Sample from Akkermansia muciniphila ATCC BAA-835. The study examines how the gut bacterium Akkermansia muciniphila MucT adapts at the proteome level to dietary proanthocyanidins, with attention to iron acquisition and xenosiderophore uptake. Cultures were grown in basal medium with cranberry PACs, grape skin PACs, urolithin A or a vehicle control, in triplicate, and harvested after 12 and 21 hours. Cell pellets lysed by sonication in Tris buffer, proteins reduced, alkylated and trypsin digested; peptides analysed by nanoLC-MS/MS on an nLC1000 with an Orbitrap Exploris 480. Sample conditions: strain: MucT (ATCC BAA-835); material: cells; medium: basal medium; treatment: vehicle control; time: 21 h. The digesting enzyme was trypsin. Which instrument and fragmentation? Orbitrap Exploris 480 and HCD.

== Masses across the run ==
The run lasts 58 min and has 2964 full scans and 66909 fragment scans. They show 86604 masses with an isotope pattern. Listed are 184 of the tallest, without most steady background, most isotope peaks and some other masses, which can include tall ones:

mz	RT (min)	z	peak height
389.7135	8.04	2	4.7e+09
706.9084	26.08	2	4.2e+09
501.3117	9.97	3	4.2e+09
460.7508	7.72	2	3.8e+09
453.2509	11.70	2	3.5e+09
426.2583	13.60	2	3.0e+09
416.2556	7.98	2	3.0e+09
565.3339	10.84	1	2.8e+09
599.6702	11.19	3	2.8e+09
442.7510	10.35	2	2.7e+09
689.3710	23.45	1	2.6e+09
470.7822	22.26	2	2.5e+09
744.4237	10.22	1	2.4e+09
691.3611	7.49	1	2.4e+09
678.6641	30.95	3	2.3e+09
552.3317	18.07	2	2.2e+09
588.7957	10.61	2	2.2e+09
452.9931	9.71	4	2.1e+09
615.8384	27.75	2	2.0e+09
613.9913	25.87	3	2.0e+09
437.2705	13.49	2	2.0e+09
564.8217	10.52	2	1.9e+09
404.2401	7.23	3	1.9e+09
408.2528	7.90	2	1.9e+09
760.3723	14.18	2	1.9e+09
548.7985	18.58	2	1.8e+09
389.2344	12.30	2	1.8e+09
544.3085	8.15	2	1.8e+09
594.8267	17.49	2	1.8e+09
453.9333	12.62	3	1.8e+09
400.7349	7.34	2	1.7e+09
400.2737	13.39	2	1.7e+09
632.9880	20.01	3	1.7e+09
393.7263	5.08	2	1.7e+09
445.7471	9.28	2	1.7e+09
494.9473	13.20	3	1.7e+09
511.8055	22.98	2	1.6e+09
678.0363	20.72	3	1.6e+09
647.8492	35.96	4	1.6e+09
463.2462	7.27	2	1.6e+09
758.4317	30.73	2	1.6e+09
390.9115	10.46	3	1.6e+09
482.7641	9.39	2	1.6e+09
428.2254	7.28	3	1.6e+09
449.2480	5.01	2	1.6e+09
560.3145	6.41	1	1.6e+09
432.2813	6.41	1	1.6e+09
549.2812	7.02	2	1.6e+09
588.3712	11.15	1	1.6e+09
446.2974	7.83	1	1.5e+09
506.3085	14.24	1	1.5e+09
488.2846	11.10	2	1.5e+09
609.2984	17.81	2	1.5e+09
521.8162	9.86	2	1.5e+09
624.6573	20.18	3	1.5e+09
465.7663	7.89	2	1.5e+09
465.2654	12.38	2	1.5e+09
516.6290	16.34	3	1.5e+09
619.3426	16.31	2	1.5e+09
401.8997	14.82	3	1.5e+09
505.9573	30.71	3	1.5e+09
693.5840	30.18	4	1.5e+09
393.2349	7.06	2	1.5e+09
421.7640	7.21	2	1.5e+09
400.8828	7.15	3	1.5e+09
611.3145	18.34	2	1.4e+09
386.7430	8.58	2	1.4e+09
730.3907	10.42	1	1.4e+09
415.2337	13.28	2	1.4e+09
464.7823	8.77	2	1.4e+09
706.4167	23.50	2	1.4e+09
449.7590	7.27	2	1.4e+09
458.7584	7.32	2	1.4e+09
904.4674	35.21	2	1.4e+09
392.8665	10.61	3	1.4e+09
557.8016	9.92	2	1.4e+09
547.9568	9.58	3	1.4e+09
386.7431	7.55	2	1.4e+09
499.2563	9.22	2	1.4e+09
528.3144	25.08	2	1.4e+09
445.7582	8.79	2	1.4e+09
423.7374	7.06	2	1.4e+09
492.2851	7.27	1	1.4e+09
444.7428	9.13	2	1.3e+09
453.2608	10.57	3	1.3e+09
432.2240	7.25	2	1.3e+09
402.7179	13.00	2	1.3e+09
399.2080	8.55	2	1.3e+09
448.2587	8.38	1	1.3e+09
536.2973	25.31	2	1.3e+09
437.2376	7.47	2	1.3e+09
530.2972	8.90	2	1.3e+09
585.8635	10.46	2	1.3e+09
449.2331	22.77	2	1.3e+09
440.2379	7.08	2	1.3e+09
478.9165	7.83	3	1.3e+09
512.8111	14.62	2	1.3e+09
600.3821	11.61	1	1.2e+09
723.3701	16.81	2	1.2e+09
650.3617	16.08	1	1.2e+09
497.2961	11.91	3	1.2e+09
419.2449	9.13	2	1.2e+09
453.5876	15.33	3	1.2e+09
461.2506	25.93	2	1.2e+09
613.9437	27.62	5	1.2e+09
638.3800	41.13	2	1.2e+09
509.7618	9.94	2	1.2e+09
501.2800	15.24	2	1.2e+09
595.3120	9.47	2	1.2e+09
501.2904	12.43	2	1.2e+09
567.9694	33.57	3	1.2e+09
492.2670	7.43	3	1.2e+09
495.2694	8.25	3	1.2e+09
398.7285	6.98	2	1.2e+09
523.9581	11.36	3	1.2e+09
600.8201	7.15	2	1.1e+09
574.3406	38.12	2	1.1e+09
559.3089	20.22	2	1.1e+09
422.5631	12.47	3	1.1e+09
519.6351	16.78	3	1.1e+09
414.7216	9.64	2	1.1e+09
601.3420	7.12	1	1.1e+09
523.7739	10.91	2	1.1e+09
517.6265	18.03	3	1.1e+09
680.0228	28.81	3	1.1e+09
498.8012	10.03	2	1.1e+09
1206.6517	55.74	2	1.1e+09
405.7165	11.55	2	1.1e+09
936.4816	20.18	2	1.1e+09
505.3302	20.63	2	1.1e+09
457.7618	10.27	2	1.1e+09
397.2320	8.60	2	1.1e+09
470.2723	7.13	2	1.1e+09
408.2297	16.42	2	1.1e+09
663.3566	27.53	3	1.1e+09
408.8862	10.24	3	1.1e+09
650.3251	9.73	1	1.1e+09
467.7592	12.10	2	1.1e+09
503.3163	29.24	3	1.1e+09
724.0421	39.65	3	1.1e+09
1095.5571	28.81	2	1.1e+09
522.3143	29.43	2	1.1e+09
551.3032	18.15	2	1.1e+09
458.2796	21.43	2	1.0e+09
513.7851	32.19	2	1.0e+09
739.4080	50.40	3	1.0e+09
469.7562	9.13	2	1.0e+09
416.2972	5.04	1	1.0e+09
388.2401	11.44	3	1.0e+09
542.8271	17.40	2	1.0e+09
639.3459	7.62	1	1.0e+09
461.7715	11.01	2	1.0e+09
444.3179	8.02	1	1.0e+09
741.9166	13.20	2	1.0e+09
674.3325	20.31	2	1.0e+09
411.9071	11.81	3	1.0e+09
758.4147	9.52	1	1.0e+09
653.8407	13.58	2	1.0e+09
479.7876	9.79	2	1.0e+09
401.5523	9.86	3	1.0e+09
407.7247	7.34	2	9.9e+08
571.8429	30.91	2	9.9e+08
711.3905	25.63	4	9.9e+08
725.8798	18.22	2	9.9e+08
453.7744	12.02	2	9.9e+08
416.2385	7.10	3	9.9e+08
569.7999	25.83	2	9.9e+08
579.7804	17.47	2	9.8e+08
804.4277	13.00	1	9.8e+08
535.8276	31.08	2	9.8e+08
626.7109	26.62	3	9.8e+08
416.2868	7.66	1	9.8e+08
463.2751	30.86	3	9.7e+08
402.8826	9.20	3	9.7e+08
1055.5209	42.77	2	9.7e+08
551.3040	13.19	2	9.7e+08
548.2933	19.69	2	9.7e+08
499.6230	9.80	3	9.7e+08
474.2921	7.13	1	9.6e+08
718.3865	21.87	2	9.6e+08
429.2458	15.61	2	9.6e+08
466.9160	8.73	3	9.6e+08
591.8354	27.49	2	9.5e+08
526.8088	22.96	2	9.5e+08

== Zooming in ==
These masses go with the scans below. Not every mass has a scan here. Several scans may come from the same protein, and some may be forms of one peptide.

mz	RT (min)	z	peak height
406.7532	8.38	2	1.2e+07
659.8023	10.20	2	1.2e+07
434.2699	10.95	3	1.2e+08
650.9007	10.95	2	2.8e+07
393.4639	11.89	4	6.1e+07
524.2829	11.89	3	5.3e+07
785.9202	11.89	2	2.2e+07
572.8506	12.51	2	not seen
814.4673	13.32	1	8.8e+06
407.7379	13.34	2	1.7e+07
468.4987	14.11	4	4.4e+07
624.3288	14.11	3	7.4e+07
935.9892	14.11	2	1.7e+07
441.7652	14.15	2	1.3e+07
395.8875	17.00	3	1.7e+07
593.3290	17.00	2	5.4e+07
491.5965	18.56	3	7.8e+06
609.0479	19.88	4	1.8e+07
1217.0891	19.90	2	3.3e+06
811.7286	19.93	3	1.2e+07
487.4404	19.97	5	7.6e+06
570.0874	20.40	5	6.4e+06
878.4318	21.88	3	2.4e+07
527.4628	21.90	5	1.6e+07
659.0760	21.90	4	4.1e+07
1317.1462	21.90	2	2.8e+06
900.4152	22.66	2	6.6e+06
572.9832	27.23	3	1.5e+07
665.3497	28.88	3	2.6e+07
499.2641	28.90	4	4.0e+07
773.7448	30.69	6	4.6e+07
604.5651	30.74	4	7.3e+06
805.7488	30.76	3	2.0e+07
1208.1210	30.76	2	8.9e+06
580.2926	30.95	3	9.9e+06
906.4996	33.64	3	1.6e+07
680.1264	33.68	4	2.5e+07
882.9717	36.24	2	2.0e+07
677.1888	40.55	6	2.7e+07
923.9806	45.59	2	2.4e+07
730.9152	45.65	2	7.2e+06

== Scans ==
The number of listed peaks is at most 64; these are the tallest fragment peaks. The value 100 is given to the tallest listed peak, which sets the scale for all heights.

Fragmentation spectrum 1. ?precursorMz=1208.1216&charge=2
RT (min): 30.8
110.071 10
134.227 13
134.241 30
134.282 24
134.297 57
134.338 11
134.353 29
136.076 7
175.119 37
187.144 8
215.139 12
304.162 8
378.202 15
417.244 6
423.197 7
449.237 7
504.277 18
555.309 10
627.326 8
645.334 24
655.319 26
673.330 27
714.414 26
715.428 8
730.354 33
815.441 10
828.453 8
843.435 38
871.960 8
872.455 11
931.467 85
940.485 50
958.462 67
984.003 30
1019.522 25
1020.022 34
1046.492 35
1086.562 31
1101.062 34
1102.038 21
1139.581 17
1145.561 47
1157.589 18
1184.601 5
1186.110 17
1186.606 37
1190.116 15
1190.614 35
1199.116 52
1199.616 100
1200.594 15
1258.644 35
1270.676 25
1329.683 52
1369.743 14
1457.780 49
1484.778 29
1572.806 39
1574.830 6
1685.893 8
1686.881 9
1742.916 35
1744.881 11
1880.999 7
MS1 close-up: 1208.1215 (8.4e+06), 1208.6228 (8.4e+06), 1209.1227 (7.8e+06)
Fragment ions:
110.071: imm H
136.076: imm Y
175.119: y1+
187.144: a2+
215.139: b2+
304.162: y2+
378.202: b3+
417.244: y3+
423.197: int(HGID)
449.237: b4+
504.277: y4+
627.326: b12-NH3++
645.334: a6+
655.319: b6-H2O+
673.330: b6+
714.414: y6+
730.354: b7+
815.441: a8+
828.453: y7+
843.435: b8+
871.960: y16++
872.455: y16++ M+1
931.467: y8+
940.485: y17++
958.462: b9+
984.003: y18++
1019.522: y19++
1020.022: y19++ M+1
1046.492: y9+
1086.562: b10+
1101.062: y20++
1139.581: b11-H2O+
1145.561: y10+
1157.589: b11+
1199.116: p-H2O++
1199.616: p-NH3++
1258.644: y11+
1270.676: b12+
1329.683: y12+
1369.743: b13+
1457.780: y13+
1484.778: b14+
1572.806: y14+
1685.893: y15+
1742.916: y16+
Potential peptides:
1. TLYASHGIDKAIVDCNPISLER [99%]
From: ROK family protein (Amuc_0097, B2ULP8)

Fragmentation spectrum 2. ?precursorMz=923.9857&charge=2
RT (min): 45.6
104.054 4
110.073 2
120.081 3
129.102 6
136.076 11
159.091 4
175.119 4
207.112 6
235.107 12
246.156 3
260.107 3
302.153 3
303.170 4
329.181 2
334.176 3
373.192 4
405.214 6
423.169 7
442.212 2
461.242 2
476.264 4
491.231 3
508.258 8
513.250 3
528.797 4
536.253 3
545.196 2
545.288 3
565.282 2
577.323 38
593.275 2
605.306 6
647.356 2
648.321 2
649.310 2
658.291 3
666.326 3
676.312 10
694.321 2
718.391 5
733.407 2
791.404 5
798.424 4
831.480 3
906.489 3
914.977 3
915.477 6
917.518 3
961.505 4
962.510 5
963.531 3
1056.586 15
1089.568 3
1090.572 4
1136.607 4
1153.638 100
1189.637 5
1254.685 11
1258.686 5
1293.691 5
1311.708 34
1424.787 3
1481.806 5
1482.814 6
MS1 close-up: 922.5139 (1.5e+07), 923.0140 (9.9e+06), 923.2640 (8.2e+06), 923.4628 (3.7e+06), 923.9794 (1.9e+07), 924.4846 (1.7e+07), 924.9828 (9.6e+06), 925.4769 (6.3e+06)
Fragment ions:
104.054: imm M
136.076: imm Y
175.119: y1+
207.112: a2+
235.107: b2+
246.156: y2+
260.107: int(AMG)
302.153: int(MGL)
329.181: int(GLGT)
373.192: int(AMGL)
423.169: b4+
476.264: y4+
508.258: a5+
528.797: y9++
536.253: b5+
565.282: a6+
577.323: y10++
593.275: b6+
605.306: y5+
647.356: y12-H2O++
666.326: a7+
676.312: b7-H2O+
694.321: b7+
718.391: y6+
798.424: y15-NH3++
831.480: y7+
914.977: p-H2O++
915.477: p-H2O++ M+1
1056.586: y9+
1136.607: y10-NH3+
1153.638: y10+
1254.685: y11+
1293.691: y12-H2O+
1311.708: y12+
1424.787: y13+
1481.806: y14+
1482.814: y14+ M+1
Potential peptides:
1. YAMGLGTPPQLLEMVAR [99%]
From: Queuine tRNA-ribosyltransferase (tgt, B2UMR2)
Another precursor seems to contribute: DGGWEIVQGLPVDAFSR/2 at m/z 923.46, with b5+ 545.196, y7+ 791.404, y9+ 961.505, y10+ 1089.568

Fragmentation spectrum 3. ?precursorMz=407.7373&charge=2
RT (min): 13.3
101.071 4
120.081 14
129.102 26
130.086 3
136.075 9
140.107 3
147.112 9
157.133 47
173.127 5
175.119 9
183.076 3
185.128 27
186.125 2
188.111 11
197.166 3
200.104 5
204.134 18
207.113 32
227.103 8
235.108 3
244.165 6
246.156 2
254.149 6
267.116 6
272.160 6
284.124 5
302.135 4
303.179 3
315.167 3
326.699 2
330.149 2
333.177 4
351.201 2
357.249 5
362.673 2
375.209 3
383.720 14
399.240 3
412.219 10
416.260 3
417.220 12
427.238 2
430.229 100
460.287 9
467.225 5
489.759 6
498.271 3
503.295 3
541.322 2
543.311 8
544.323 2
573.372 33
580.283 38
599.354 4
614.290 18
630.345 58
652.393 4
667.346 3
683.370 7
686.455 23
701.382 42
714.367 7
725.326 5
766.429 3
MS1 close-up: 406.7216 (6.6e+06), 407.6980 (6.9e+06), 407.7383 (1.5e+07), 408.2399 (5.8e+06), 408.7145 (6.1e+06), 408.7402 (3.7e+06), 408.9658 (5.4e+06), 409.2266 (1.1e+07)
Fragment ions:
129.102: y1-H2O+
130.086: y1-NH3+
147.112: y1+
157.133: a2+
185.128: b2+
186.125: y2-H2O+
204.134: y2+
227.103: int(PE)
244.165: a3+
254.149: b3-H2O+
272.160: b3+
284.124: int(PEG)
315.167: y3-H2O+
333.177: y3+
412.219: y4-H2O+
430.229: y4+
543.311: y5+
630.345: y6+
683.370: y7-H2O+
701.382: y7+
Potential peptides:
1. LASLPEGK [99%]
From: HlyD family efflux transporter periplasmic adaptor subunit (Amuc_0359, B2UMZ2)

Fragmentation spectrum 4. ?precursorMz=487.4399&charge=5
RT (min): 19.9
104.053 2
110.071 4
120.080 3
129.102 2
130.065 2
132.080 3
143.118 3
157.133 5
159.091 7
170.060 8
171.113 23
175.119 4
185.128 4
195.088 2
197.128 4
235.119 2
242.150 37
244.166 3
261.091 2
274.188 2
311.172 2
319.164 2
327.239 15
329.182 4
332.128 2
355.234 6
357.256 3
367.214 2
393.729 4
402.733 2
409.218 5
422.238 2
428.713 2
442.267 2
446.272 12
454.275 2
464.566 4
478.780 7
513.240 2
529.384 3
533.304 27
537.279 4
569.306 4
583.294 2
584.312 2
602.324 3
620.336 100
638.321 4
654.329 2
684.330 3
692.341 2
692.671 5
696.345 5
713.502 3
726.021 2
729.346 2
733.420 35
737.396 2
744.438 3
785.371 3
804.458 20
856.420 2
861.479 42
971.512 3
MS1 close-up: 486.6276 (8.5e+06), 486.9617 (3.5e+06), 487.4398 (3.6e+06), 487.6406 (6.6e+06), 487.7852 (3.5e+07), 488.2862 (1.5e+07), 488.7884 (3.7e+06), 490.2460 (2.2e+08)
Fragment ions:
110.071: imm H
120.080: imm F
159.091: imm W
175.119: y1+
409.218: y3+
464.566: y12+++
513.240: b9-NH3++
537.279: y4+
583.294: y10++
638.321: y5+
692.341: y18+++
692.671: y18+++ M+1
696.345: y12++
726.021: y19+++
737.396: y6+
971.512: y8+
Potential peptides:
1. WATDSRPIDPEGHPHVTQFSR [90%]
From: Queuine tRNA-ribosyltransferase (tgt, B2UMR2)
Another precursor seems to contribute: LGALSSGLTR/2 at m/z 487.78, with b2+ 171.113, b3+ 242.150, b4+ 355.234, b5+ 442.267, y4+ 446.272, y5+ 533.304, y6+ 620.336, y7+ 733.420, y8+ 804.458, y9+ 861.479

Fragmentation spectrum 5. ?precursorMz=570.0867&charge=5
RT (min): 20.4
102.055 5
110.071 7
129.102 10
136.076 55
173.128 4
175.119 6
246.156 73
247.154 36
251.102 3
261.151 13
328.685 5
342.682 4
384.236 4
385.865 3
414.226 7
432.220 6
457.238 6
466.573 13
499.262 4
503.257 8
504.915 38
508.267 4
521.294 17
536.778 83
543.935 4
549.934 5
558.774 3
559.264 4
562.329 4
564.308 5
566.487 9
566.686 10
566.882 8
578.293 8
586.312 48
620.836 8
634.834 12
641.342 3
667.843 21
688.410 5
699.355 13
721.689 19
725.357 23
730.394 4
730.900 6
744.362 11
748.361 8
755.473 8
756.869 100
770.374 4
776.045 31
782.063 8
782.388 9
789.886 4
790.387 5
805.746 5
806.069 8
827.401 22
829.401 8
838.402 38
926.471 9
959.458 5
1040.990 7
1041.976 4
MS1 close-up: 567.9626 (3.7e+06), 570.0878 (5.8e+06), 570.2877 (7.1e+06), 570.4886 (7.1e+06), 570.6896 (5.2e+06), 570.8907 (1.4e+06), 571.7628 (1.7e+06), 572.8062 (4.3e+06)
Fragment ions:
102.055: imm E
110.071: imm H
136.076: imm Y
175.119: y1+
246.156: y2+
261.151: b5++
342.682: b6++
384.236: b4+
385.865: b11+++
432.220: y4+
466.573: b13+++
499.262: y9-H2O++
503.257: y5+
504.915: b14+++
508.267: y9++
521.294: b5+
536.778: y10++
559.264: b15+++
566.487: p-H2O^5
566.686: p-NH3^5
566.882: p-NH3^5 M+1
578.293: b11++
586.312: y11++
634.834: b12++
667.843: y12++
699.355: b13++
721.689: y20+++
725.357: y13++
744.362: b20+++
748.361: b14-NH3++
756.869: b14++
776.045: y21+++
782.063: b21+++
789.886: y14++
790.387: y14++ M+1
838.402: b15++
Potential peptides:
1. GRLGHYGNRGSLEDYVGNREIAADAR [99%]
From: ROK family protein (Amuc_0097, B2ULP8)

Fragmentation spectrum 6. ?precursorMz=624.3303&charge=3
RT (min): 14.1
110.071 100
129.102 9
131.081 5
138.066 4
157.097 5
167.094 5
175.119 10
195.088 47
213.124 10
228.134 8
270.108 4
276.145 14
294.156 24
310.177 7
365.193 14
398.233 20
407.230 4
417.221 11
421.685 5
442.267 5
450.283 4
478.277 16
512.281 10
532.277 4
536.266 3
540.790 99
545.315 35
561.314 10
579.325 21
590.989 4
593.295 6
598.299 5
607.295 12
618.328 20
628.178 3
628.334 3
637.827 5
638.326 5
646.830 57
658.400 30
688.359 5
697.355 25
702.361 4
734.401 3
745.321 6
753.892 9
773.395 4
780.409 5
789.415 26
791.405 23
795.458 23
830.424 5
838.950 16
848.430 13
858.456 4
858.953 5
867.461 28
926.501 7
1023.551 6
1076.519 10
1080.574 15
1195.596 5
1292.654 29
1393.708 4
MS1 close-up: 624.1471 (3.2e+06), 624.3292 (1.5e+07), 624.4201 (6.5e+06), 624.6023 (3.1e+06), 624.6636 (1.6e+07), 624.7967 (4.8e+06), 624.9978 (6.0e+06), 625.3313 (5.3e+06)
Fragment ions:
110.071: imm H
129.102: int(GV-CO)
157.097: int(GV)
167.094: a2+
175.119: y1+
195.088: b2+
228.134: int(GVA)
270.108: int(PDG)
276.145: b3-H2O+
294.156: b3+
365.193: b4+
398.233: y6++
417.221: y3+
450.283: a5+
478.277: b5+
512.281: y8++
532.277: y9-NH3++
540.790: y9++
545.315: y4+
561.314: b6-H2O+
579.325: b6+
598.299: y10++
607.295: b12++
618.328: p-H2O+++
637.827: y11-H2O++
638.326: y11-H2O++ M+1
646.830: y11++
658.400: y5+
697.355: y12++
753.892: y13++
773.395: b8-H2O+
780.409: y14-H2O++
789.415: y14++
791.405: b8+
795.458: y6+
830.424: b9-H2O+
838.950: y15++
848.430: b9+
858.456: y16-H2O++
858.953: y16-NH3++
867.461: y16++
926.501: y7+
1023.551: y8+
1076.519: b11+
1080.574: y9+
1195.596: y10+
1292.654: y11+
1393.708: y12+
Potential peptides:
1. HGVALTPDGPMHIKNQR [99%]
From: Queuine tRNA-ribosyltransferase (tgt, B2UMR2)

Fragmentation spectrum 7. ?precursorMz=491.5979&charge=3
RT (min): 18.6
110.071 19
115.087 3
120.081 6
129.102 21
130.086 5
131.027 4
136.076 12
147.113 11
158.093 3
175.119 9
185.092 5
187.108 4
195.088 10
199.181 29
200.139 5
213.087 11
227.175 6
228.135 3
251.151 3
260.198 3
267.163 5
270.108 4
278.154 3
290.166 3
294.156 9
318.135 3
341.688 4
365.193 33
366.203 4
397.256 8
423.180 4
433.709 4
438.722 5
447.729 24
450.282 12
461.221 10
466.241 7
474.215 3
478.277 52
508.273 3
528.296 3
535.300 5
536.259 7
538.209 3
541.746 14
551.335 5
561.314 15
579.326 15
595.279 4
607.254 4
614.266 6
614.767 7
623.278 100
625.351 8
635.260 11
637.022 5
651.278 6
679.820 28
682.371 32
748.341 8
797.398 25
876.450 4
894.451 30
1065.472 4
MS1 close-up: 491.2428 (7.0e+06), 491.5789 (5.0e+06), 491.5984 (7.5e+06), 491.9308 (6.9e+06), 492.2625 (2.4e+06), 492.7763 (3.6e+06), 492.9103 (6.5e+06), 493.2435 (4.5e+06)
Compared with scan 6, this peptide measures about 398.20 Da lighter. Shared peaks include scan 6's b2+, b3+, b4+, b5+ and b6+. Shifted by that mass: scan 6's y4+ to 147.113 (y1+ here), y5+ to 260.198 (y2+ here), y6+ to 397.256 (y3+ here), y7+ to 528.296 (y4+ here), y8+ to 625.351 (y5+ here).
Fragment ions:
110.071: imm H
129.102: y1-H2O+
130.086: y1-NH3+
147.113: y1+
185.092: int(PD-CO)
195.088: b2+
213.087: int(PD)
228.135: int(GVA)
251.151: int(HI)
260.198: y2+
270.108: int(PDG)
290.166: b6++
294.156: b3+
341.688: y6++
365.193: b4+
397.256: y3+
423.180: int(GPMH)
438.722: y8-H2O++
447.729: y8++
450.282: a5+
478.277: b5+
528.296: y4+
561.314: b6-H2O+
579.326: b6+
625.351: y5+
635.260: int(PDGPMH)
682.371: y6+
797.398: y7+
894.451: y8+
Potential peptides:
1. HGVALTPDGPMHIK [90%]
From: Queuine tRNA-ribosyltransferase (tgt, B2UMR2)

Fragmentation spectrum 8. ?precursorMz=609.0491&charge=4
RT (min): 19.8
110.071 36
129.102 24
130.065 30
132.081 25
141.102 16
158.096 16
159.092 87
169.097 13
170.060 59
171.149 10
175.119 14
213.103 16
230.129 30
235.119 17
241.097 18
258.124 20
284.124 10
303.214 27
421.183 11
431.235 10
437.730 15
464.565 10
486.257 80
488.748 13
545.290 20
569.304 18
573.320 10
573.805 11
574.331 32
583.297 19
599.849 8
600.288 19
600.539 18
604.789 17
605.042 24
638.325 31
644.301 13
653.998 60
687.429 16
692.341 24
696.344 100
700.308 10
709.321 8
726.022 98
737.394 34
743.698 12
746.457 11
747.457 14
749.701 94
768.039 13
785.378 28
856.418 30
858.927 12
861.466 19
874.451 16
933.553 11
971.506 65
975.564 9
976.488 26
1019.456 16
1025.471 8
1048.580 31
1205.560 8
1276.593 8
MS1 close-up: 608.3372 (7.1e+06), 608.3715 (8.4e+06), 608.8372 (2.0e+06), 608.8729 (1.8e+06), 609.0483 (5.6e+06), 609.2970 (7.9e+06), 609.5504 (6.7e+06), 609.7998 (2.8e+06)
Same neutral mass as scan 4, at another charge and at about the same time. Shared peaks include scan 4's y5+, y6+, y8+, y10++, y12++, y12+++, y18+++ and y19+++.
Fragment ions:
110.071: imm H
159.092: imm W
175.119: y1+
230.129: a2+
235.119: int(HP)
258.124: b2+
284.124: int(PEG)
421.183: int(PEGH)
437.730: y7++
464.565: y12+++
486.257: y8++
583.297: y10++
604.789: p-NH3++++
605.042: p-NH3++++ M+1
638.325: y5+
653.998: y17+++
692.341: y18+++
696.344: y12++
700.308: b6-NH3+
726.022: y19+++
737.394: y6+
749.701: y20+++
858.927: y15++
874.451: y7+
971.506: y8+
1025.471: b9-NH3+
Potential peptides:
1. WATDSRPIDPEGHPHVTQFSR [99%]
From: Queuine tRNA-ribosyltransferase (tgt, B2UMR2)

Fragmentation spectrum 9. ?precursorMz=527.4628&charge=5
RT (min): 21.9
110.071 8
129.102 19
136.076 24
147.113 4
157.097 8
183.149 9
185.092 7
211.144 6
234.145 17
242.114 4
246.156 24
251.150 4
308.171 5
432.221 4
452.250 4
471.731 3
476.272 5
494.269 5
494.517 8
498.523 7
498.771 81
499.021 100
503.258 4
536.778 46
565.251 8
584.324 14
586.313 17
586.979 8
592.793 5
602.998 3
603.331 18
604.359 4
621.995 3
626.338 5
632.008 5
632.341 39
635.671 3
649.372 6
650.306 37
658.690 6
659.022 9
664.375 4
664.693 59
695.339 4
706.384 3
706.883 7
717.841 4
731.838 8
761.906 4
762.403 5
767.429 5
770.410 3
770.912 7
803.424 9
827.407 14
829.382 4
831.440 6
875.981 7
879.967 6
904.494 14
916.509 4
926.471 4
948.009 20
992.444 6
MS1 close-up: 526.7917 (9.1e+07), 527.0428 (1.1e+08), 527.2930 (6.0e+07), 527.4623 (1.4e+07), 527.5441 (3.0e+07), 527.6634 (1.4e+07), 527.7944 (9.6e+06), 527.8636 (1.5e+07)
Relative to scan 5, the neutral mass is about 213.12 Da lighter. The peaks in common include scan 5's y2+, y4+, y5+, y10++ and y11++. Moved by the same mass, divided by the ion's charge: scan 5's b5+ to 308.171 (b3+ here), b11++ to 471.731 (b9++ here), b13++ to 592.793 (b11++ here), b14++ to 650.306 (b12++ here), b15++ to 731.838 (b13++ here).
Fragment ions:
110.071: imm H
136.076: imm Y
246.156: y2+
308.171: b3+
432.221: y4+
471.731: b9++
503.258: y5+
536.778: y10++
586.313: y11++
592.793: b11++
650.306: b12++
731.838: b13++
Potential peptides:
1. LGHYGNRGSLEDYVGNREIAADAR [90%]
From: ROK family protein (Amuc_0097, B2ULP8)

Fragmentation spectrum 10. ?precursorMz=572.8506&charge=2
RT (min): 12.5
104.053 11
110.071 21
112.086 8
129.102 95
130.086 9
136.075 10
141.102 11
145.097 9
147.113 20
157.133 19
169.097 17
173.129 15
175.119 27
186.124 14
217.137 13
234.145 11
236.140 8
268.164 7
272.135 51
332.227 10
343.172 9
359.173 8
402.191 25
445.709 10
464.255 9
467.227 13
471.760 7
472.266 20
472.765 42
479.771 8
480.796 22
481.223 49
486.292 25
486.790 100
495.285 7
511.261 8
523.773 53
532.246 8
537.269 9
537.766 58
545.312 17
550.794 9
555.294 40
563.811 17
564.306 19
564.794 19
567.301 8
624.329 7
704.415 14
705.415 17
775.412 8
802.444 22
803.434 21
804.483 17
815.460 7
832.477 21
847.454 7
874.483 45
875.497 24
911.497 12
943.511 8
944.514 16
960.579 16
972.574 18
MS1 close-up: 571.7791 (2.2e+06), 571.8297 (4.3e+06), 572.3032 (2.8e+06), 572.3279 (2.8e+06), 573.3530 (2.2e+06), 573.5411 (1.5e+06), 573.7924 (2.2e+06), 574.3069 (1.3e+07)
Fragment ions:
129.102: y1-H2O+
130.086: y1-NH3+
147.113: y1+
157.133: a2+
234.145: y2+
832.477: y7+
960.579: y8+
Potential peptides:
1. ALKDKIELSK [90%]
From: HlyD family efflux transporter periplasmic adaptor subunit (Amuc_0359, B2UMZ2)

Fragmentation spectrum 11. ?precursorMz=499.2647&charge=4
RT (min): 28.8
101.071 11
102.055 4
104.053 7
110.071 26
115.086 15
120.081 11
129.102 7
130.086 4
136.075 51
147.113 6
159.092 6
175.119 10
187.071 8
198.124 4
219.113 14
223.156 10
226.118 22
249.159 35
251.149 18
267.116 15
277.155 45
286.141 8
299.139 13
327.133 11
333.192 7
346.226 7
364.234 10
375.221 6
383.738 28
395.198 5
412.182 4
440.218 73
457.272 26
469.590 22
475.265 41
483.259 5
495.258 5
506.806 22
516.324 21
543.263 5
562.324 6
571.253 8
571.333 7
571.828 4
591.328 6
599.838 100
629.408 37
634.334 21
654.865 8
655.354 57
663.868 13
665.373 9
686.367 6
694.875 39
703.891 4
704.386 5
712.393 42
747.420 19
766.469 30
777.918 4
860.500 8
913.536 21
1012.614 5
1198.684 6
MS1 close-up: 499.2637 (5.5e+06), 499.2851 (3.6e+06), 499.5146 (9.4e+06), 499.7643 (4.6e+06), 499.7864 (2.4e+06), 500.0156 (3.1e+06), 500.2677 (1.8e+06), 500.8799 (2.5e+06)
Fragment ions:
101.071: imm Q
102.055: imm E
104.053: imm M
110.071: imm H
120.081: imm F
136.075: imm Y
175.119: y1+
187.071: int(GE)
198.124: int(PQ-CO)
223.156: int(HL-CO)
226.118: int(PQ)
249.159: a2+
251.149: int(HL)
277.155: b2+
286.141: int(GEV)
299.139: int(YY-CO)
327.133: int(YY)
375.221: y6-NH3++
383.738: y6++
412.182: int(PQGE)
440.218: b3+
457.272: y7++
475.265: y12+++
506.806: y8++
516.324: y4+
543.263: a4+
562.324: y9-H2O++
571.253: b4+
591.328: y10-NH3++
599.838: y10++
629.408: y5+
654.865: y11-H2O++
655.354: y11-NH3++
663.868: y11++
712.393: y12++
766.469: y6+
777.918: y13++
913.536: y7+
1012.614: y8+
Potential peptides:
1. LYYMPQGEVFHLNKVR [99%]
From: HlyD family efflux transporter periplasmic adaptor subunit (Amuc_0359, B2UMZ2)

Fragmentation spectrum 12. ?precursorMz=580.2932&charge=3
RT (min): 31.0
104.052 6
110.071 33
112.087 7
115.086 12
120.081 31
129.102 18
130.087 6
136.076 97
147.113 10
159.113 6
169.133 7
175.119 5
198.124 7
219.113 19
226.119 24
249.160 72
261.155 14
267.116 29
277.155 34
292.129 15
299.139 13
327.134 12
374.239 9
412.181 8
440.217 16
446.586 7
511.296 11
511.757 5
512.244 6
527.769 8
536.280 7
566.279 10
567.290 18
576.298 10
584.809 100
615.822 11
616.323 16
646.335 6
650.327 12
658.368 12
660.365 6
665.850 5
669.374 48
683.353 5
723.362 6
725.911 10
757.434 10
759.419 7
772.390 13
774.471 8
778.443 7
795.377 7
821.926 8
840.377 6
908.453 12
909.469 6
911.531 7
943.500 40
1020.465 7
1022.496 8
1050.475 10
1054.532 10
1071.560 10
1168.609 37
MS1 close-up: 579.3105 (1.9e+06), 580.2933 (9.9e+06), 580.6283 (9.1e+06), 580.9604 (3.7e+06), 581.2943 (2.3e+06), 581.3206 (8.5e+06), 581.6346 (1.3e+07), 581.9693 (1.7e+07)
Relative to scan 11, this peptide measures about 255.17 Da lighter. Recurring here: scan 11's b2+ and b3+. Shifted by that mass: that scan's y4+ to 261.155 (y2+ here), y5+ to 374.239 (y3+ here), y6+ to 511.296 (y4+ here), y7+ to 658.368 (y5+ here), y8+ to 757.434 (y6+ here).
Fragment ions:
104.052: imm M
110.071: imm H
120.081: imm F
129.102: y1-H2O+
130.087: y1-NH3+
136.076: imm Y
147.113: y1+
198.124: int(PQ-CO)
226.119: int(PQ)
249.160: a2+
261.155: y2+
277.155: b2+
299.139: int(YY-CO)
327.134: int(YY)
374.239: y3+
412.181: int(PQGE)
440.217: b3+
511.296: y4+
527.769: y9-NH3++
536.280: y9++
576.298: y10-NH3++
584.809: y10++
650.327: y11++
658.368: y5+
757.434: y6+
943.500: y8+
1054.532: y9-NH3+
1071.560: y9+
1168.609: y10+
Potential peptides:
1. LYYMPQGEVFHLNK [99%]
From: HlyD family efflux transporter periplasmic adaptor subunit (Amuc_0359, B2UMZ2)

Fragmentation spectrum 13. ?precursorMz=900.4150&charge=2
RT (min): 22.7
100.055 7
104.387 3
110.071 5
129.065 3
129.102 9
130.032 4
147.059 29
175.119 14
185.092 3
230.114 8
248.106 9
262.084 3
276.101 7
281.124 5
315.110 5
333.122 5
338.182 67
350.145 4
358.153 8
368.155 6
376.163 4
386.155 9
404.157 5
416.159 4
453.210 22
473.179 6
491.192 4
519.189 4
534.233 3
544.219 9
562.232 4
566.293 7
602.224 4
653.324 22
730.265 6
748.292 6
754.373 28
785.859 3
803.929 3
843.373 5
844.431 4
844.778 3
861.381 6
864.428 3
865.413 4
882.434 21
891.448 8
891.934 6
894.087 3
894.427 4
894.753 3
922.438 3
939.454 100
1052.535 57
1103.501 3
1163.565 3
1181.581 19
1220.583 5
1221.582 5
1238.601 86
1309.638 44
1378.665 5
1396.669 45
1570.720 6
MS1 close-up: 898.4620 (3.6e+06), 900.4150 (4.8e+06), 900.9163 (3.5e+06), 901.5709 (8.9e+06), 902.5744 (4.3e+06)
Fragment ions:
129.065: b2+
175.119: y1+
230.114: b3+
248.106: int(TC(+71.04)-CO)
262.084: int(C(+71.04)S)
276.101: int(TC(+71.04))
315.110: int(C(+71.04)SA-H2O)
333.122: int(C(+71.04)SA)
338.182: y2+
376.163: a4+
404.157: b4+
453.210: y3+
473.179: b5-H2O+
491.192: b5+
534.233: a6+
544.219: b6-H2O+
562.232: b6+
566.293: y4+
653.324: y5+
748.292: b8+
754.373: y6+
785.859: y14++
843.373: b9-H2O+
861.381: b9+
864.428: y7-H2O+
865.413: y7-NH3+
882.434: y7+
939.454: y8+
1052.535: y9+
1163.565: y10-H2O+
1181.581: y10+
1220.583: y11-H2O+
1221.582: y11-NH3+
1238.601: y11+
1309.638: y12+
1378.665: y13-H2O+
1396.669: y13+
1570.720: y14+
Potential peptides:
1. GATC(+71.04)SAGELGQTSIDYR [90%]
From: ROK family protein (Amuc_0097, B2ULP8)

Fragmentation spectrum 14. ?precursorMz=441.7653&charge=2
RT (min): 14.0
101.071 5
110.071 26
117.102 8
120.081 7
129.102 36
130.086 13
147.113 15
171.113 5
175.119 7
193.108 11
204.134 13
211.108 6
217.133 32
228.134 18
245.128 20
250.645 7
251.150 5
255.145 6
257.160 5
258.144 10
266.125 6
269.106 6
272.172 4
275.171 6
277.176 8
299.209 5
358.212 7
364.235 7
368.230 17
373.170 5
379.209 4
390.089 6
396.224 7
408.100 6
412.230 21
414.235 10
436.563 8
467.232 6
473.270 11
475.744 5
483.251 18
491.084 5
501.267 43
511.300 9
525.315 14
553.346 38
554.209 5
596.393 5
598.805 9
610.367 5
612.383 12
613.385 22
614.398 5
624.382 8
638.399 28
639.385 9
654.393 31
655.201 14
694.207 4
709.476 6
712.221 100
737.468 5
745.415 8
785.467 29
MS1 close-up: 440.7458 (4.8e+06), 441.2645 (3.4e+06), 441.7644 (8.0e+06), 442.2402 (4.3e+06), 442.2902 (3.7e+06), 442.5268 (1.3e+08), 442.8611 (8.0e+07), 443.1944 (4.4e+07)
Fragment ions:
101.071: imm Q
110.071: imm H
120.081: imm F
129.102: y1-H2O+
130.086: y1-NH3+
147.113: y1+
217.133: a2+
245.128: b2+
257.160: y2-H2O+
258.144: y2-NH3+
275.171: y2+
358.212: b3+
364.235: int(ILH)
379.209: int(LHQ)
412.230: y3+
511.300: int(FILH)
525.315: y4+
638.399: y5+
785.467: y6+
Potential peptides:
1. PFILHQK [99%]
From: Queuine tRNA-ribosyltransferase (tgt, B2UMR2)

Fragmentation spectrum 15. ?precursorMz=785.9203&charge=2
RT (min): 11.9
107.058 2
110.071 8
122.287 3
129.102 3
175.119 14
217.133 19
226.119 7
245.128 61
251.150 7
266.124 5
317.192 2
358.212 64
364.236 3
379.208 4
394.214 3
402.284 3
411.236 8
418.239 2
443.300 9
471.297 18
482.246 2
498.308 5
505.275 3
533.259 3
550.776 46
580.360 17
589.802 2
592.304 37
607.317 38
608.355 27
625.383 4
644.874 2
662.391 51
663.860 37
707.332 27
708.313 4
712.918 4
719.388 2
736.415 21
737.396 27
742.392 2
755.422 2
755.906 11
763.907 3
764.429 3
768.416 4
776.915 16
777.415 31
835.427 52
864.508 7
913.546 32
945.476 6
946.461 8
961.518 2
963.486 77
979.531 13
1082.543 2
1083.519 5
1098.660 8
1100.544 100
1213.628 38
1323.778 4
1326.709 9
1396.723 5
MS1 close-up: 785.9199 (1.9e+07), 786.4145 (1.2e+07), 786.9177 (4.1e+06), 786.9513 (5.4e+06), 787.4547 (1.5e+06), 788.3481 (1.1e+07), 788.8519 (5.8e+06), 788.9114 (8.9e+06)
Relative to scan 14, this peptide measures about 688.31 Da heavier. Shared peaks include scan 14's b2+ and b3+. Moved by the same mass: that scan's y1+ to 835.427 (y8+ here), y2+ to 963.486 (y9+ here), y3+ to 1100.544 (y10+ here), y4+ to 1213.628 (y11+ here), y5+ to 1326.709 (y12+ here).
Fragment ions:
110.071: imm H
175.119: y1+
217.133: a2+
245.128: b2+
251.150: int(LH)
266.124: int(HQ)
317.192: y3+
358.212: b3+
364.236: int(ILH)
379.208: int(LHQ)
418.239: y4+
443.300: a4+
471.297: b4+
482.246: y9++
505.275: y5+
550.776: y10++
580.360: a5+
592.304: y6+
607.317: y11++
608.355: b5+
663.860: y12++
707.332: y7+
719.388: b6-NH3+
736.415: b6+
737.396: y13++
776.915: p-H2O++
835.427: y8+
864.508: b7+
945.476: y9-H2O+
946.461: y9-NH3+
961.518: b8-H2O+
963.486: y9+
979.531: b8+
1082.543: y10-H2O+
1083.519: y10-NH3+
1100.544: y10+
1213.628: y11+
1326.709: y12+
1396.723: b13+
Potential peptides:
1. PFILHQKDSSTAAR [99%]
From: Queuine tRNA-ribosyltransferase (tgt, B2UMR2)
Another precursor seems to contribute: FTPQGKPVVTDVKR/2 at m/z 786.45, with y3+ 402.284, y8+ 913.546, y10+ 1098.660, y12+ 1323.778

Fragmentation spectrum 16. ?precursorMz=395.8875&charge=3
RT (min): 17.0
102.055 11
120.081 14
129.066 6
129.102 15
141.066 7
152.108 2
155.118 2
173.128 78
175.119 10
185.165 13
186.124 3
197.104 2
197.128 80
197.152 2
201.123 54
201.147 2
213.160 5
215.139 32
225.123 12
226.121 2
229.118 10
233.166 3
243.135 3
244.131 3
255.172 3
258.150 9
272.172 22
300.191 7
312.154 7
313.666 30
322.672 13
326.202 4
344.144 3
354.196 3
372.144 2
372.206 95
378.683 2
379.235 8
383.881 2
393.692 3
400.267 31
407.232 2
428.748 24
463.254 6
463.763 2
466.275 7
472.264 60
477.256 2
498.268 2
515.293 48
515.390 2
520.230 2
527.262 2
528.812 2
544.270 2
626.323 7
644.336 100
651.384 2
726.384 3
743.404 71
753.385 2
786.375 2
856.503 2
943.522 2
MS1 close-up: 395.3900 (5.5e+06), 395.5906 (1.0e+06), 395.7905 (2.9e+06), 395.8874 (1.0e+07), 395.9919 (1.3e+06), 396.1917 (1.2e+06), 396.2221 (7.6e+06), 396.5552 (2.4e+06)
Fragment ions:
102.055: a1+
173.128: int(LS-CO)
175.119: y1+
185.165: int(LV-CO)
201.123: int(LS)
213.160: int(LV)
215.139: a2+
225.123: b2-H2O+
229.118: int(VE)
243.135: b2+
244.131: int(DK)
258.150: y4++
272.172: y2+
300.191: int(SLV)
312.154: b3-H2O+
313.666: y5-H2O++
322.672: y5++
344.144: int(VED)
372.206: y6++
400.267: y3+
428.748: y7++
463.254: y8-H2O++
472.264: y8++
498.268: y4-NH3+
515.293: y4+
626.323: y5-H2O+
644.336: y5+
726.384: y6-NH3+
743.404: y6+
943.522: y8+
Potential peptides:
1. ELSLVEDKPR [99%]
From: HlyD family efflux transporter periplasmic adaptor subunit (Amuc_0359, B2UMZ2)

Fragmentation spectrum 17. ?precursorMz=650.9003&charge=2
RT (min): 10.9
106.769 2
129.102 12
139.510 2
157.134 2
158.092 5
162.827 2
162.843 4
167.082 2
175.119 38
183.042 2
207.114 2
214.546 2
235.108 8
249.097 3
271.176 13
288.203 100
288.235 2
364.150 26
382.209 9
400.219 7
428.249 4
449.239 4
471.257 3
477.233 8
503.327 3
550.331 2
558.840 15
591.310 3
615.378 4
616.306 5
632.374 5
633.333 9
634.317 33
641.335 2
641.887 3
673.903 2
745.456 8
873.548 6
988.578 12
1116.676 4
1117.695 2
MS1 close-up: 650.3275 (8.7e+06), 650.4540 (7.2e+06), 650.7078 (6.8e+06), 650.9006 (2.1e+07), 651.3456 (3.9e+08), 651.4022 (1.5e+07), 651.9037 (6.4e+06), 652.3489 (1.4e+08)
Fragment ions:
157.134: a2+
158.092: y1-NH3+
175.119: y1+
428.249: b4+
503.327: y4+
550.331: y9-NH3++
558.840: y9++
615.378: y10++
632.374: y5+
641.887: p-H2O++
745.456: y6+
873.548: y7+
988.578: y8+
1116.676: y9+
Potential peptides:
1. ALKDKIELSKR [99%]
From: HlyD family efflux transporter periplasmic adaptor subunit (Amuc_0359, B2UMZ2)

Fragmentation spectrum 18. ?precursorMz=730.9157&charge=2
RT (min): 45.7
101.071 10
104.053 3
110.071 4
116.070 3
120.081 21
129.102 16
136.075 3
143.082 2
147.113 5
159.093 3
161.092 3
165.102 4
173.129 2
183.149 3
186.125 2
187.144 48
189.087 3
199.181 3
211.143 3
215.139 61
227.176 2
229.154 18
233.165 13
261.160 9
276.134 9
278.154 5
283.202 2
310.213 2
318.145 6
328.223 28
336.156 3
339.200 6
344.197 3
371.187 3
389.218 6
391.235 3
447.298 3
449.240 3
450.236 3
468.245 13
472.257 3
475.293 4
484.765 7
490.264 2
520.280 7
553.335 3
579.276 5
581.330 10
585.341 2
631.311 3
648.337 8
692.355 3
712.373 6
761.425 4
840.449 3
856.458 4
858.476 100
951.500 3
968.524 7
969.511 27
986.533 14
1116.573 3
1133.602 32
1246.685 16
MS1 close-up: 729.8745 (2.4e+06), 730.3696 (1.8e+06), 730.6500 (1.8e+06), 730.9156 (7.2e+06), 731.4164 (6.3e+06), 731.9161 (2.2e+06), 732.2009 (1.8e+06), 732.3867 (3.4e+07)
Fragment ions:
101.071: imm Q
104.053: imm M
120.081: imm F
129.102: y1-H2O+
147.113: y1+
183.149: int(PL-CO)
187.144: a2+
199.181: int(LL-CO)
211.143: int(PL)
215.139: b2+
227.176: int(LL)
233.165: int(LF-CO)
261.160: int(LF)
276.134: int(FQ)
278.154: y2+
310.213: b3-H2O+
328.223: b3+
339.200: int(QPL)
389.218: int(LFQ)
391.235: y3+
447.298: a4+
468.245: int(PLQE)
475.293: b4+
484.765: y8-H2O++
520.280: y4+
581.330: int(PLQEI)
585.341: b5-H2O+
631.311: y5-NH3+
648.337: y5+
712.373: int(PLQEIM)
761.425: y6+
858.476: y7+
968.524: y8-H2O+
969.511: y8-NH3+
986.533: y8+
1116.573: y9-NH3+
1133.602: y9+
1246.685: y10+
Potential peptides:
1. TLLFQPLQEIMK [99%]
From: ROK family protein (Amuc_0097, B2ULP8)

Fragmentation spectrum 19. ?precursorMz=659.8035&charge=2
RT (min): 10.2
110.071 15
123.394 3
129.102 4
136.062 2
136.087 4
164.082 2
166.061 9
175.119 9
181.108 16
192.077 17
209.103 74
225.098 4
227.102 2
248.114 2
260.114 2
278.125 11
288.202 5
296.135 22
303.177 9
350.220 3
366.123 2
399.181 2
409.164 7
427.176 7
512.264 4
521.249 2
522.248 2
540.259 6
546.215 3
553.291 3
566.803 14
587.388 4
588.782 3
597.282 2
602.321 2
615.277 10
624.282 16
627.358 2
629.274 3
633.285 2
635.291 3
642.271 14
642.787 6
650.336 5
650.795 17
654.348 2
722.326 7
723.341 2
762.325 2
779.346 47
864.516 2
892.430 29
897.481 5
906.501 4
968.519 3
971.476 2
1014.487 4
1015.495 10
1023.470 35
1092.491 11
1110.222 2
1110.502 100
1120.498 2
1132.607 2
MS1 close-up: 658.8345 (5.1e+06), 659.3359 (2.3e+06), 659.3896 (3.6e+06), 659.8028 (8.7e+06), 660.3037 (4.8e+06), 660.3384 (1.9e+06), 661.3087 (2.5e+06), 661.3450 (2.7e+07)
Fragment ions:
110.071: imm H
175.119: y1+
181.108: a2+
209.103: b2+
225.098: int(HS)
278.125: b3-H2O+
296.135: b3+
399.181: a4+
409.164: b4-H2O+
427.176: b4+
512.264: a5+
521.249: y4+
522.248: b5-H2O+
540.259: b5+
597.282: b6+
615.277: y11-H2O++
624.282: y11++
635.291: y5+
650.795: p-H2O++
722.326: y6+
762.325: y7-NH3+
779.346: y7+
892.430: y8+
1023.470: y9+
1092.491: y10-H2O+
1110.502: y10+
Potential peptides:
1. AHSMLGSNC(+71.04)TAR [70%]
From: HlyD family efflux transporter periplasmic adaptor subunit (Amuc_0359, B2UMZ2), if the peptide is right

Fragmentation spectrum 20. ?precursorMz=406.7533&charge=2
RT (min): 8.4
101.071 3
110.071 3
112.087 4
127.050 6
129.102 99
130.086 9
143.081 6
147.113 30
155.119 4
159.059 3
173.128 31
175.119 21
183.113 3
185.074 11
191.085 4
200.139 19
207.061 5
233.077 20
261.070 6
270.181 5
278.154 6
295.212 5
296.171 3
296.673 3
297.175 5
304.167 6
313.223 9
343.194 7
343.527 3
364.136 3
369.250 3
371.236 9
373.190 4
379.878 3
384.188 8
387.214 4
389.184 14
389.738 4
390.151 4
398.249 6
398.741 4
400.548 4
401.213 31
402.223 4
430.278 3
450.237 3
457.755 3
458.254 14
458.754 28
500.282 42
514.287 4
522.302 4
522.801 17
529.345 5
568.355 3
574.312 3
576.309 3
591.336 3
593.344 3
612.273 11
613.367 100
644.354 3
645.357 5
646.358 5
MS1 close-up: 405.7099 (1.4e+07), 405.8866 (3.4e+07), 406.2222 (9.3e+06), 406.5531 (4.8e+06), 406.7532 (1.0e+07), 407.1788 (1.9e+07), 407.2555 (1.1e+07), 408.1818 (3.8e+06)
Fragment ions:
112.087: imm R-NH3
175.119: y1+
183.113: b2-NH3+
200.139: b2+
295.212: b3-H2O+
313.223: b3+
371.236: y6++
384.188: y3-NH3+
401.213: y3+
500.282: y4+
613.367: y5+
Potential peptides:
1. AKIVPER [99%]
From: HlyD family efflux transporter periplasmic adaptor subunit (Amuc_0359, B2UMZ2)

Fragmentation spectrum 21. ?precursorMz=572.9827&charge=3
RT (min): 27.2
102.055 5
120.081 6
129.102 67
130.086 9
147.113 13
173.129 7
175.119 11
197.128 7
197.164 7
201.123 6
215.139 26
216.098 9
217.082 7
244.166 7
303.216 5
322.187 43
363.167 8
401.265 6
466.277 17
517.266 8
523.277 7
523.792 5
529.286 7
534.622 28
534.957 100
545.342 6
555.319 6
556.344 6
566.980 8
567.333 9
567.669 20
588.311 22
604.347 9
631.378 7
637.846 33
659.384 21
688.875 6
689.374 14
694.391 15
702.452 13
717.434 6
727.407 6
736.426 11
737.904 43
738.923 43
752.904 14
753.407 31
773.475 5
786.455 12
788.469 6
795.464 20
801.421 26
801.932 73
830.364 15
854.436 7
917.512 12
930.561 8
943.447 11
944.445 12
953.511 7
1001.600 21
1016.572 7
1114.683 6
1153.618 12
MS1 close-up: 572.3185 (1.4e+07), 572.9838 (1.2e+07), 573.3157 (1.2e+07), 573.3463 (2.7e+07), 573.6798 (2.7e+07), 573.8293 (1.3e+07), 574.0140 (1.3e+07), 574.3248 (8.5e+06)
Relative to scan 16, the neutral mass is about 531.29 Da heavier. Shared peaks include that scan's y1+. Moved by the same mass, divided by the ion's charge: that scan's y4++ to 523.792 (y8++ here), y5++ to 588.311 (y9++ here), y6++ to 637.846 (y10++ here), y7++ to 694.391 (y11++ here), y8++ to 737.904 (y12++ here).
Fragment ions:
102.055: a1+
120.081: imm F
175.119: y1+
215.139: a2+
322.187: y2+
466.277: y7++
523.792: y8++
566.980: p-H2O+++
588.311: y9++
637.846: y10++
689.374: y5-NH3+
694.391: y11++
737.904: y12++
Potential peptides:
1. ELSLVEDKPRLDFR [99%]
From: HlyD family efflux transporter periplasmic adaptor subunit (Amuc_0359, B2UMZ2)
Another precursor seems to contribute: KISQFIAEVKGELKK/3 at m/z 573.35, with y1+ 147.113, b5+ 604.347, y6+ 702.452, b6+ 717.434, b7+ 788.469, b8+ 917.512, y8+ 930.561, y9+ 1001.600, b9+ 1016.572, y10+ 1114.683

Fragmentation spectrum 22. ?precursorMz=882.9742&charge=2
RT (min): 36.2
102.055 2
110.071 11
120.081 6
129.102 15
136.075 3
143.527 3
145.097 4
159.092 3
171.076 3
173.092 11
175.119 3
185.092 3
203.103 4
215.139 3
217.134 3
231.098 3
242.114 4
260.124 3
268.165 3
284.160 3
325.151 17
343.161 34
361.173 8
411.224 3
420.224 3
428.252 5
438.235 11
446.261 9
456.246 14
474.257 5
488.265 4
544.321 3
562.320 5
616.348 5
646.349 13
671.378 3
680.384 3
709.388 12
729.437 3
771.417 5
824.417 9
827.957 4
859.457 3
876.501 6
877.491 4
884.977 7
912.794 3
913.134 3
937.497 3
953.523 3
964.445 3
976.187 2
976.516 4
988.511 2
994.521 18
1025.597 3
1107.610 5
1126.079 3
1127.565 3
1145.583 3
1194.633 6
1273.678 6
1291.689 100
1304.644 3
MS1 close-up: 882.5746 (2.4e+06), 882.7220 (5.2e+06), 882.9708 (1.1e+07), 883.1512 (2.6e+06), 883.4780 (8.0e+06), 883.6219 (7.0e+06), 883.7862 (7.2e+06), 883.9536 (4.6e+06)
Fragment ions:
120.081: imm F
129.102: y1-H2O+
145.097: a2+
173.092: b2+
185.092: int(PS)
215.139: int(TI)
242.114: b3-H2O+
260.124: b3+
343.161: b4-H2O+
361.173: b4+
446.261: a5+
456.246: b5-H2O+
474.257: b5+
562.320: y6+
646.349: y13++
709.388: y7+
824.417: y8+
937.497: y9+
976.516: y10-H2O+
994.521: y10+
1107.610: y11+
1194.633: y12+
1273.678: y13-H2O+
1291.689: y13+
Potential peptides:
1. TASTIPSIGIDFGGTSIK [99%]
From: ROK family protein (Amuc_0097, B2ULP8)

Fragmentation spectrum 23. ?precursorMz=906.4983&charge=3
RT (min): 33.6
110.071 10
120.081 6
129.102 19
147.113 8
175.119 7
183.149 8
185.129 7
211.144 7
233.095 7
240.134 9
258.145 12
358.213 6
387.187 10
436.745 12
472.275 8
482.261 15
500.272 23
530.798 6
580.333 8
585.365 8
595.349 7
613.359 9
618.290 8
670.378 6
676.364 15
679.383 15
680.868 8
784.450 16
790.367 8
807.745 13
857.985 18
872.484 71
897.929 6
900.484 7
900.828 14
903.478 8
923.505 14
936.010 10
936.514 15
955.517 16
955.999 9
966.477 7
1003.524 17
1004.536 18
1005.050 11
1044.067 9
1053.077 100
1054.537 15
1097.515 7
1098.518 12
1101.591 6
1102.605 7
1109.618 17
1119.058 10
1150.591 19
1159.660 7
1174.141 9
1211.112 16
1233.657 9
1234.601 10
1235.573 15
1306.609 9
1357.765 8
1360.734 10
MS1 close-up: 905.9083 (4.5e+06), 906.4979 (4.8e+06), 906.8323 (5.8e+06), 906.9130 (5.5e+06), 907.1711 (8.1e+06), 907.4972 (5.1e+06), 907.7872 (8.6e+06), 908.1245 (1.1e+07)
Fragment ions:
110.071: imm H
120.081: imm F
129.102: y1-H2O+
147.113: y1+
183.149: int(LP-CO)
211.144: int(LP)
240.134: b3-H2O+
258.145: b3+
358.213: int(PIF)
387.187: int(GSLE)
436.745: y9++
472.275: a5+
482.261: b5-H2O+
500.272: b5+
530.798: b10++
580.333: b11++
585.365: a6+
595.349: b6-H2O+
613.359: b6+
670.378: b13-H2O++
676.364: y7+
679.383: b13++
680.868: y13++
784.450: b15++
857.985: b16++
872.484: y9+
900.828: p-NH3+++
923.505: b17++
936.010: y18++
936.514: y18++ M+1
1003.524: y10+
1004.536: y19++
1044.067: y20-H2O++
1053.077: y20++
1109.618: y21++
1150.591: y11+
1159.660: b11+
1174.141: y22++
1357.765: b13+
1360.734: y13+
Potential peptides:
1. LGSLELPHGRVPTPIFMPVGTQGSVK [99%]
From: Queuine tRNA-ribosyltransferase (tgt, B2UMR2)

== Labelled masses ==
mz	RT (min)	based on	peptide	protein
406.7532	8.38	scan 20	AKIVPER	HlyD family efflux transporter periplasmic adaptor subunit (B2UMZ2)
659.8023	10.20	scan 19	AHSMLGSNC(+71.04)TAR (uncertain)	HlyD family efflux transporter periplasmic adaptor subunit (B2UMZ2), if the peptide is right
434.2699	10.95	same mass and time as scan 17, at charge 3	ALKDKIELSKR	HlyD family efflux transporter periplasmic adaptor subunit (B2UMZ2)
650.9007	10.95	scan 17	ALKDKIELSKR	HlyD family efflux transporter periplasmic adaptor subunit (B2UMZ2)
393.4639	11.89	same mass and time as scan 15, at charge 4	PFILHQKDSSTAAR	tgt
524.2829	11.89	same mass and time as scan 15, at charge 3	PFILHQKDSSTAAR	tgt
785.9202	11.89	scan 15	PFILHQKDSSTAAR	tgt
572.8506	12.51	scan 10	ALKDKIELSK	HlyD family efflux transporter periplasmic adaptor subunit (B2UMZ2)
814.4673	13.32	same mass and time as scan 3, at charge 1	LASLPEGK	HlyD family efflux transporter periplasmic adaptor subunit (B2UMZ2)
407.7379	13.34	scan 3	LASLPEGK	HlyD family efflux transporter periplasmic adaptor subunit (B2UMZ2)
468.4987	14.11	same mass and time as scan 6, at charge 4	HGVALTPDGPMHIKNQR	tgt
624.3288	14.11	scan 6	HGVALTPDGPMHIKNQR	tgt
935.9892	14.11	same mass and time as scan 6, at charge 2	HGVALTPDGPMHIKNQR	tgt
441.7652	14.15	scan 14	PFILHQK	tgt
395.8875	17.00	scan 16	ELSLVEDKPR	HlyD family efflux transporter periplasmic adaptor subunit (B2UMZ2)
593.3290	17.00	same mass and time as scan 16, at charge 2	ELSLVEDKPR	HlyD family efflux transporter periplasmic adaptor subunit (B2UMZ2)
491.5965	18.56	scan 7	HGVALTPDGPMHIK	tgt
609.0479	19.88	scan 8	WATDSRPIDPEGHPHVTQFSR	tgt
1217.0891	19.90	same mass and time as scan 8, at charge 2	WATDSRPIDPEGHPHVTQFSR	tgt
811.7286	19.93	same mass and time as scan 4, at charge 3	WATDSRPIDPEGHPHVTQFSR	tgt
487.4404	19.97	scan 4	WATDSRPIDPEGHPHVTQFSR	tgt
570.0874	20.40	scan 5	GRLGHYGNRGSLEDYVGNREIAADAR	ROK family protein (B2ULP8)
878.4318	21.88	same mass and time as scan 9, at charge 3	LGHYGNRGSLEDYVGNREIAADAR	ROK family protein (B2ULP8)
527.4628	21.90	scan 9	LGHYGNRGSLEDYVGNREIAADAR	ROK family protein (B2ULP8)
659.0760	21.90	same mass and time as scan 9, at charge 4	LGHYGNRGSLEDYVGNREIAADAR	ROK family protein (B2ULP8)
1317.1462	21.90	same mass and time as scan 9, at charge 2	LGHYGNRGSLEDYVGNREIAADAR	ROK family protein (B2ULP8)
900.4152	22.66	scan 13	GATC(+71.04)SAGELGQTSIDYR	ROK family protein (B2ULP8)
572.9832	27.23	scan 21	ELSLVEDKPRLDFR	HlyD family efflux transporter periplasmic adaptor subunit (B2UMZ2)
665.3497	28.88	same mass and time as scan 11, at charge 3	LYYMPQGEVFHLNKVR	HlyD family efflux transporter periplasmic adaptor subunit (B2UMZ2)
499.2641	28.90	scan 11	LYYMPQGEVFHLNKVR	HlyD family efflux transporter periplasmic adaptor subunit (B2UMZ2)
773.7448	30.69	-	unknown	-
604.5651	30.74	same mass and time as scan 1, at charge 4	TLYASHGIDKAIVDCNPISLER	ROK family protein (B2ULP8)
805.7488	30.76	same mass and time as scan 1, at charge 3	TLYASHGIDKAIVDCNPISLER	ROK family protein (B2ULP8)
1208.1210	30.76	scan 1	TLYASHGIDKAIVDCNPISLER	ROK family protein (B2ULP8)
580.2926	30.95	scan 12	LYYMPQGEVFHLNK	HlyD family efflux transporter periplasmic adaptor subunit (B2UMZ2)
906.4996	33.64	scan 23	LGSLELPHGRVPTPIFMPVGTQGSVK	tgt
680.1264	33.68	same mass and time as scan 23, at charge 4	LGSLELPHGRVPTPIFMPVGTQGSVK	tgt
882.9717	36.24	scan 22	TASTIPSIGIDFGGTSIK	ROK family protein (B2ULP8)
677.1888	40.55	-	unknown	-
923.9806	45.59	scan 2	YAMGLGTPPQLLEMVAR	tgt
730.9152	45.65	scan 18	TLLFQPLQEIMK	ROK family protein (B2ULP8)

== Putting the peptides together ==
- Scans 1, 5, 9, 13, 18 and 22: 6 peptides of ROK family protein (Amuc_0097, B2ULP8). These scans cover residues 2-19, 155-219 and 266-277 of its 319 residues.
- Scans 2, 4, 6, 7, 8, 14, 15 and 23: 7 peptides of Queuine tRNA-ribosyltransferase (tgt, B2UMR2). These scans cover residues 2-41, 249-265 and 281-318 of its 377 residues.
- Scans 3, 10, 11, 12, 16, 17, 20 and 21: 8 peptides of HlyD family efflux transporter periplasmic adaptor subunit (Amuc_0359, B2UMZ2). These scans cover residues 65-71, 166-190 and 314-337 of its 368 residues. Scan 19 may belong here too.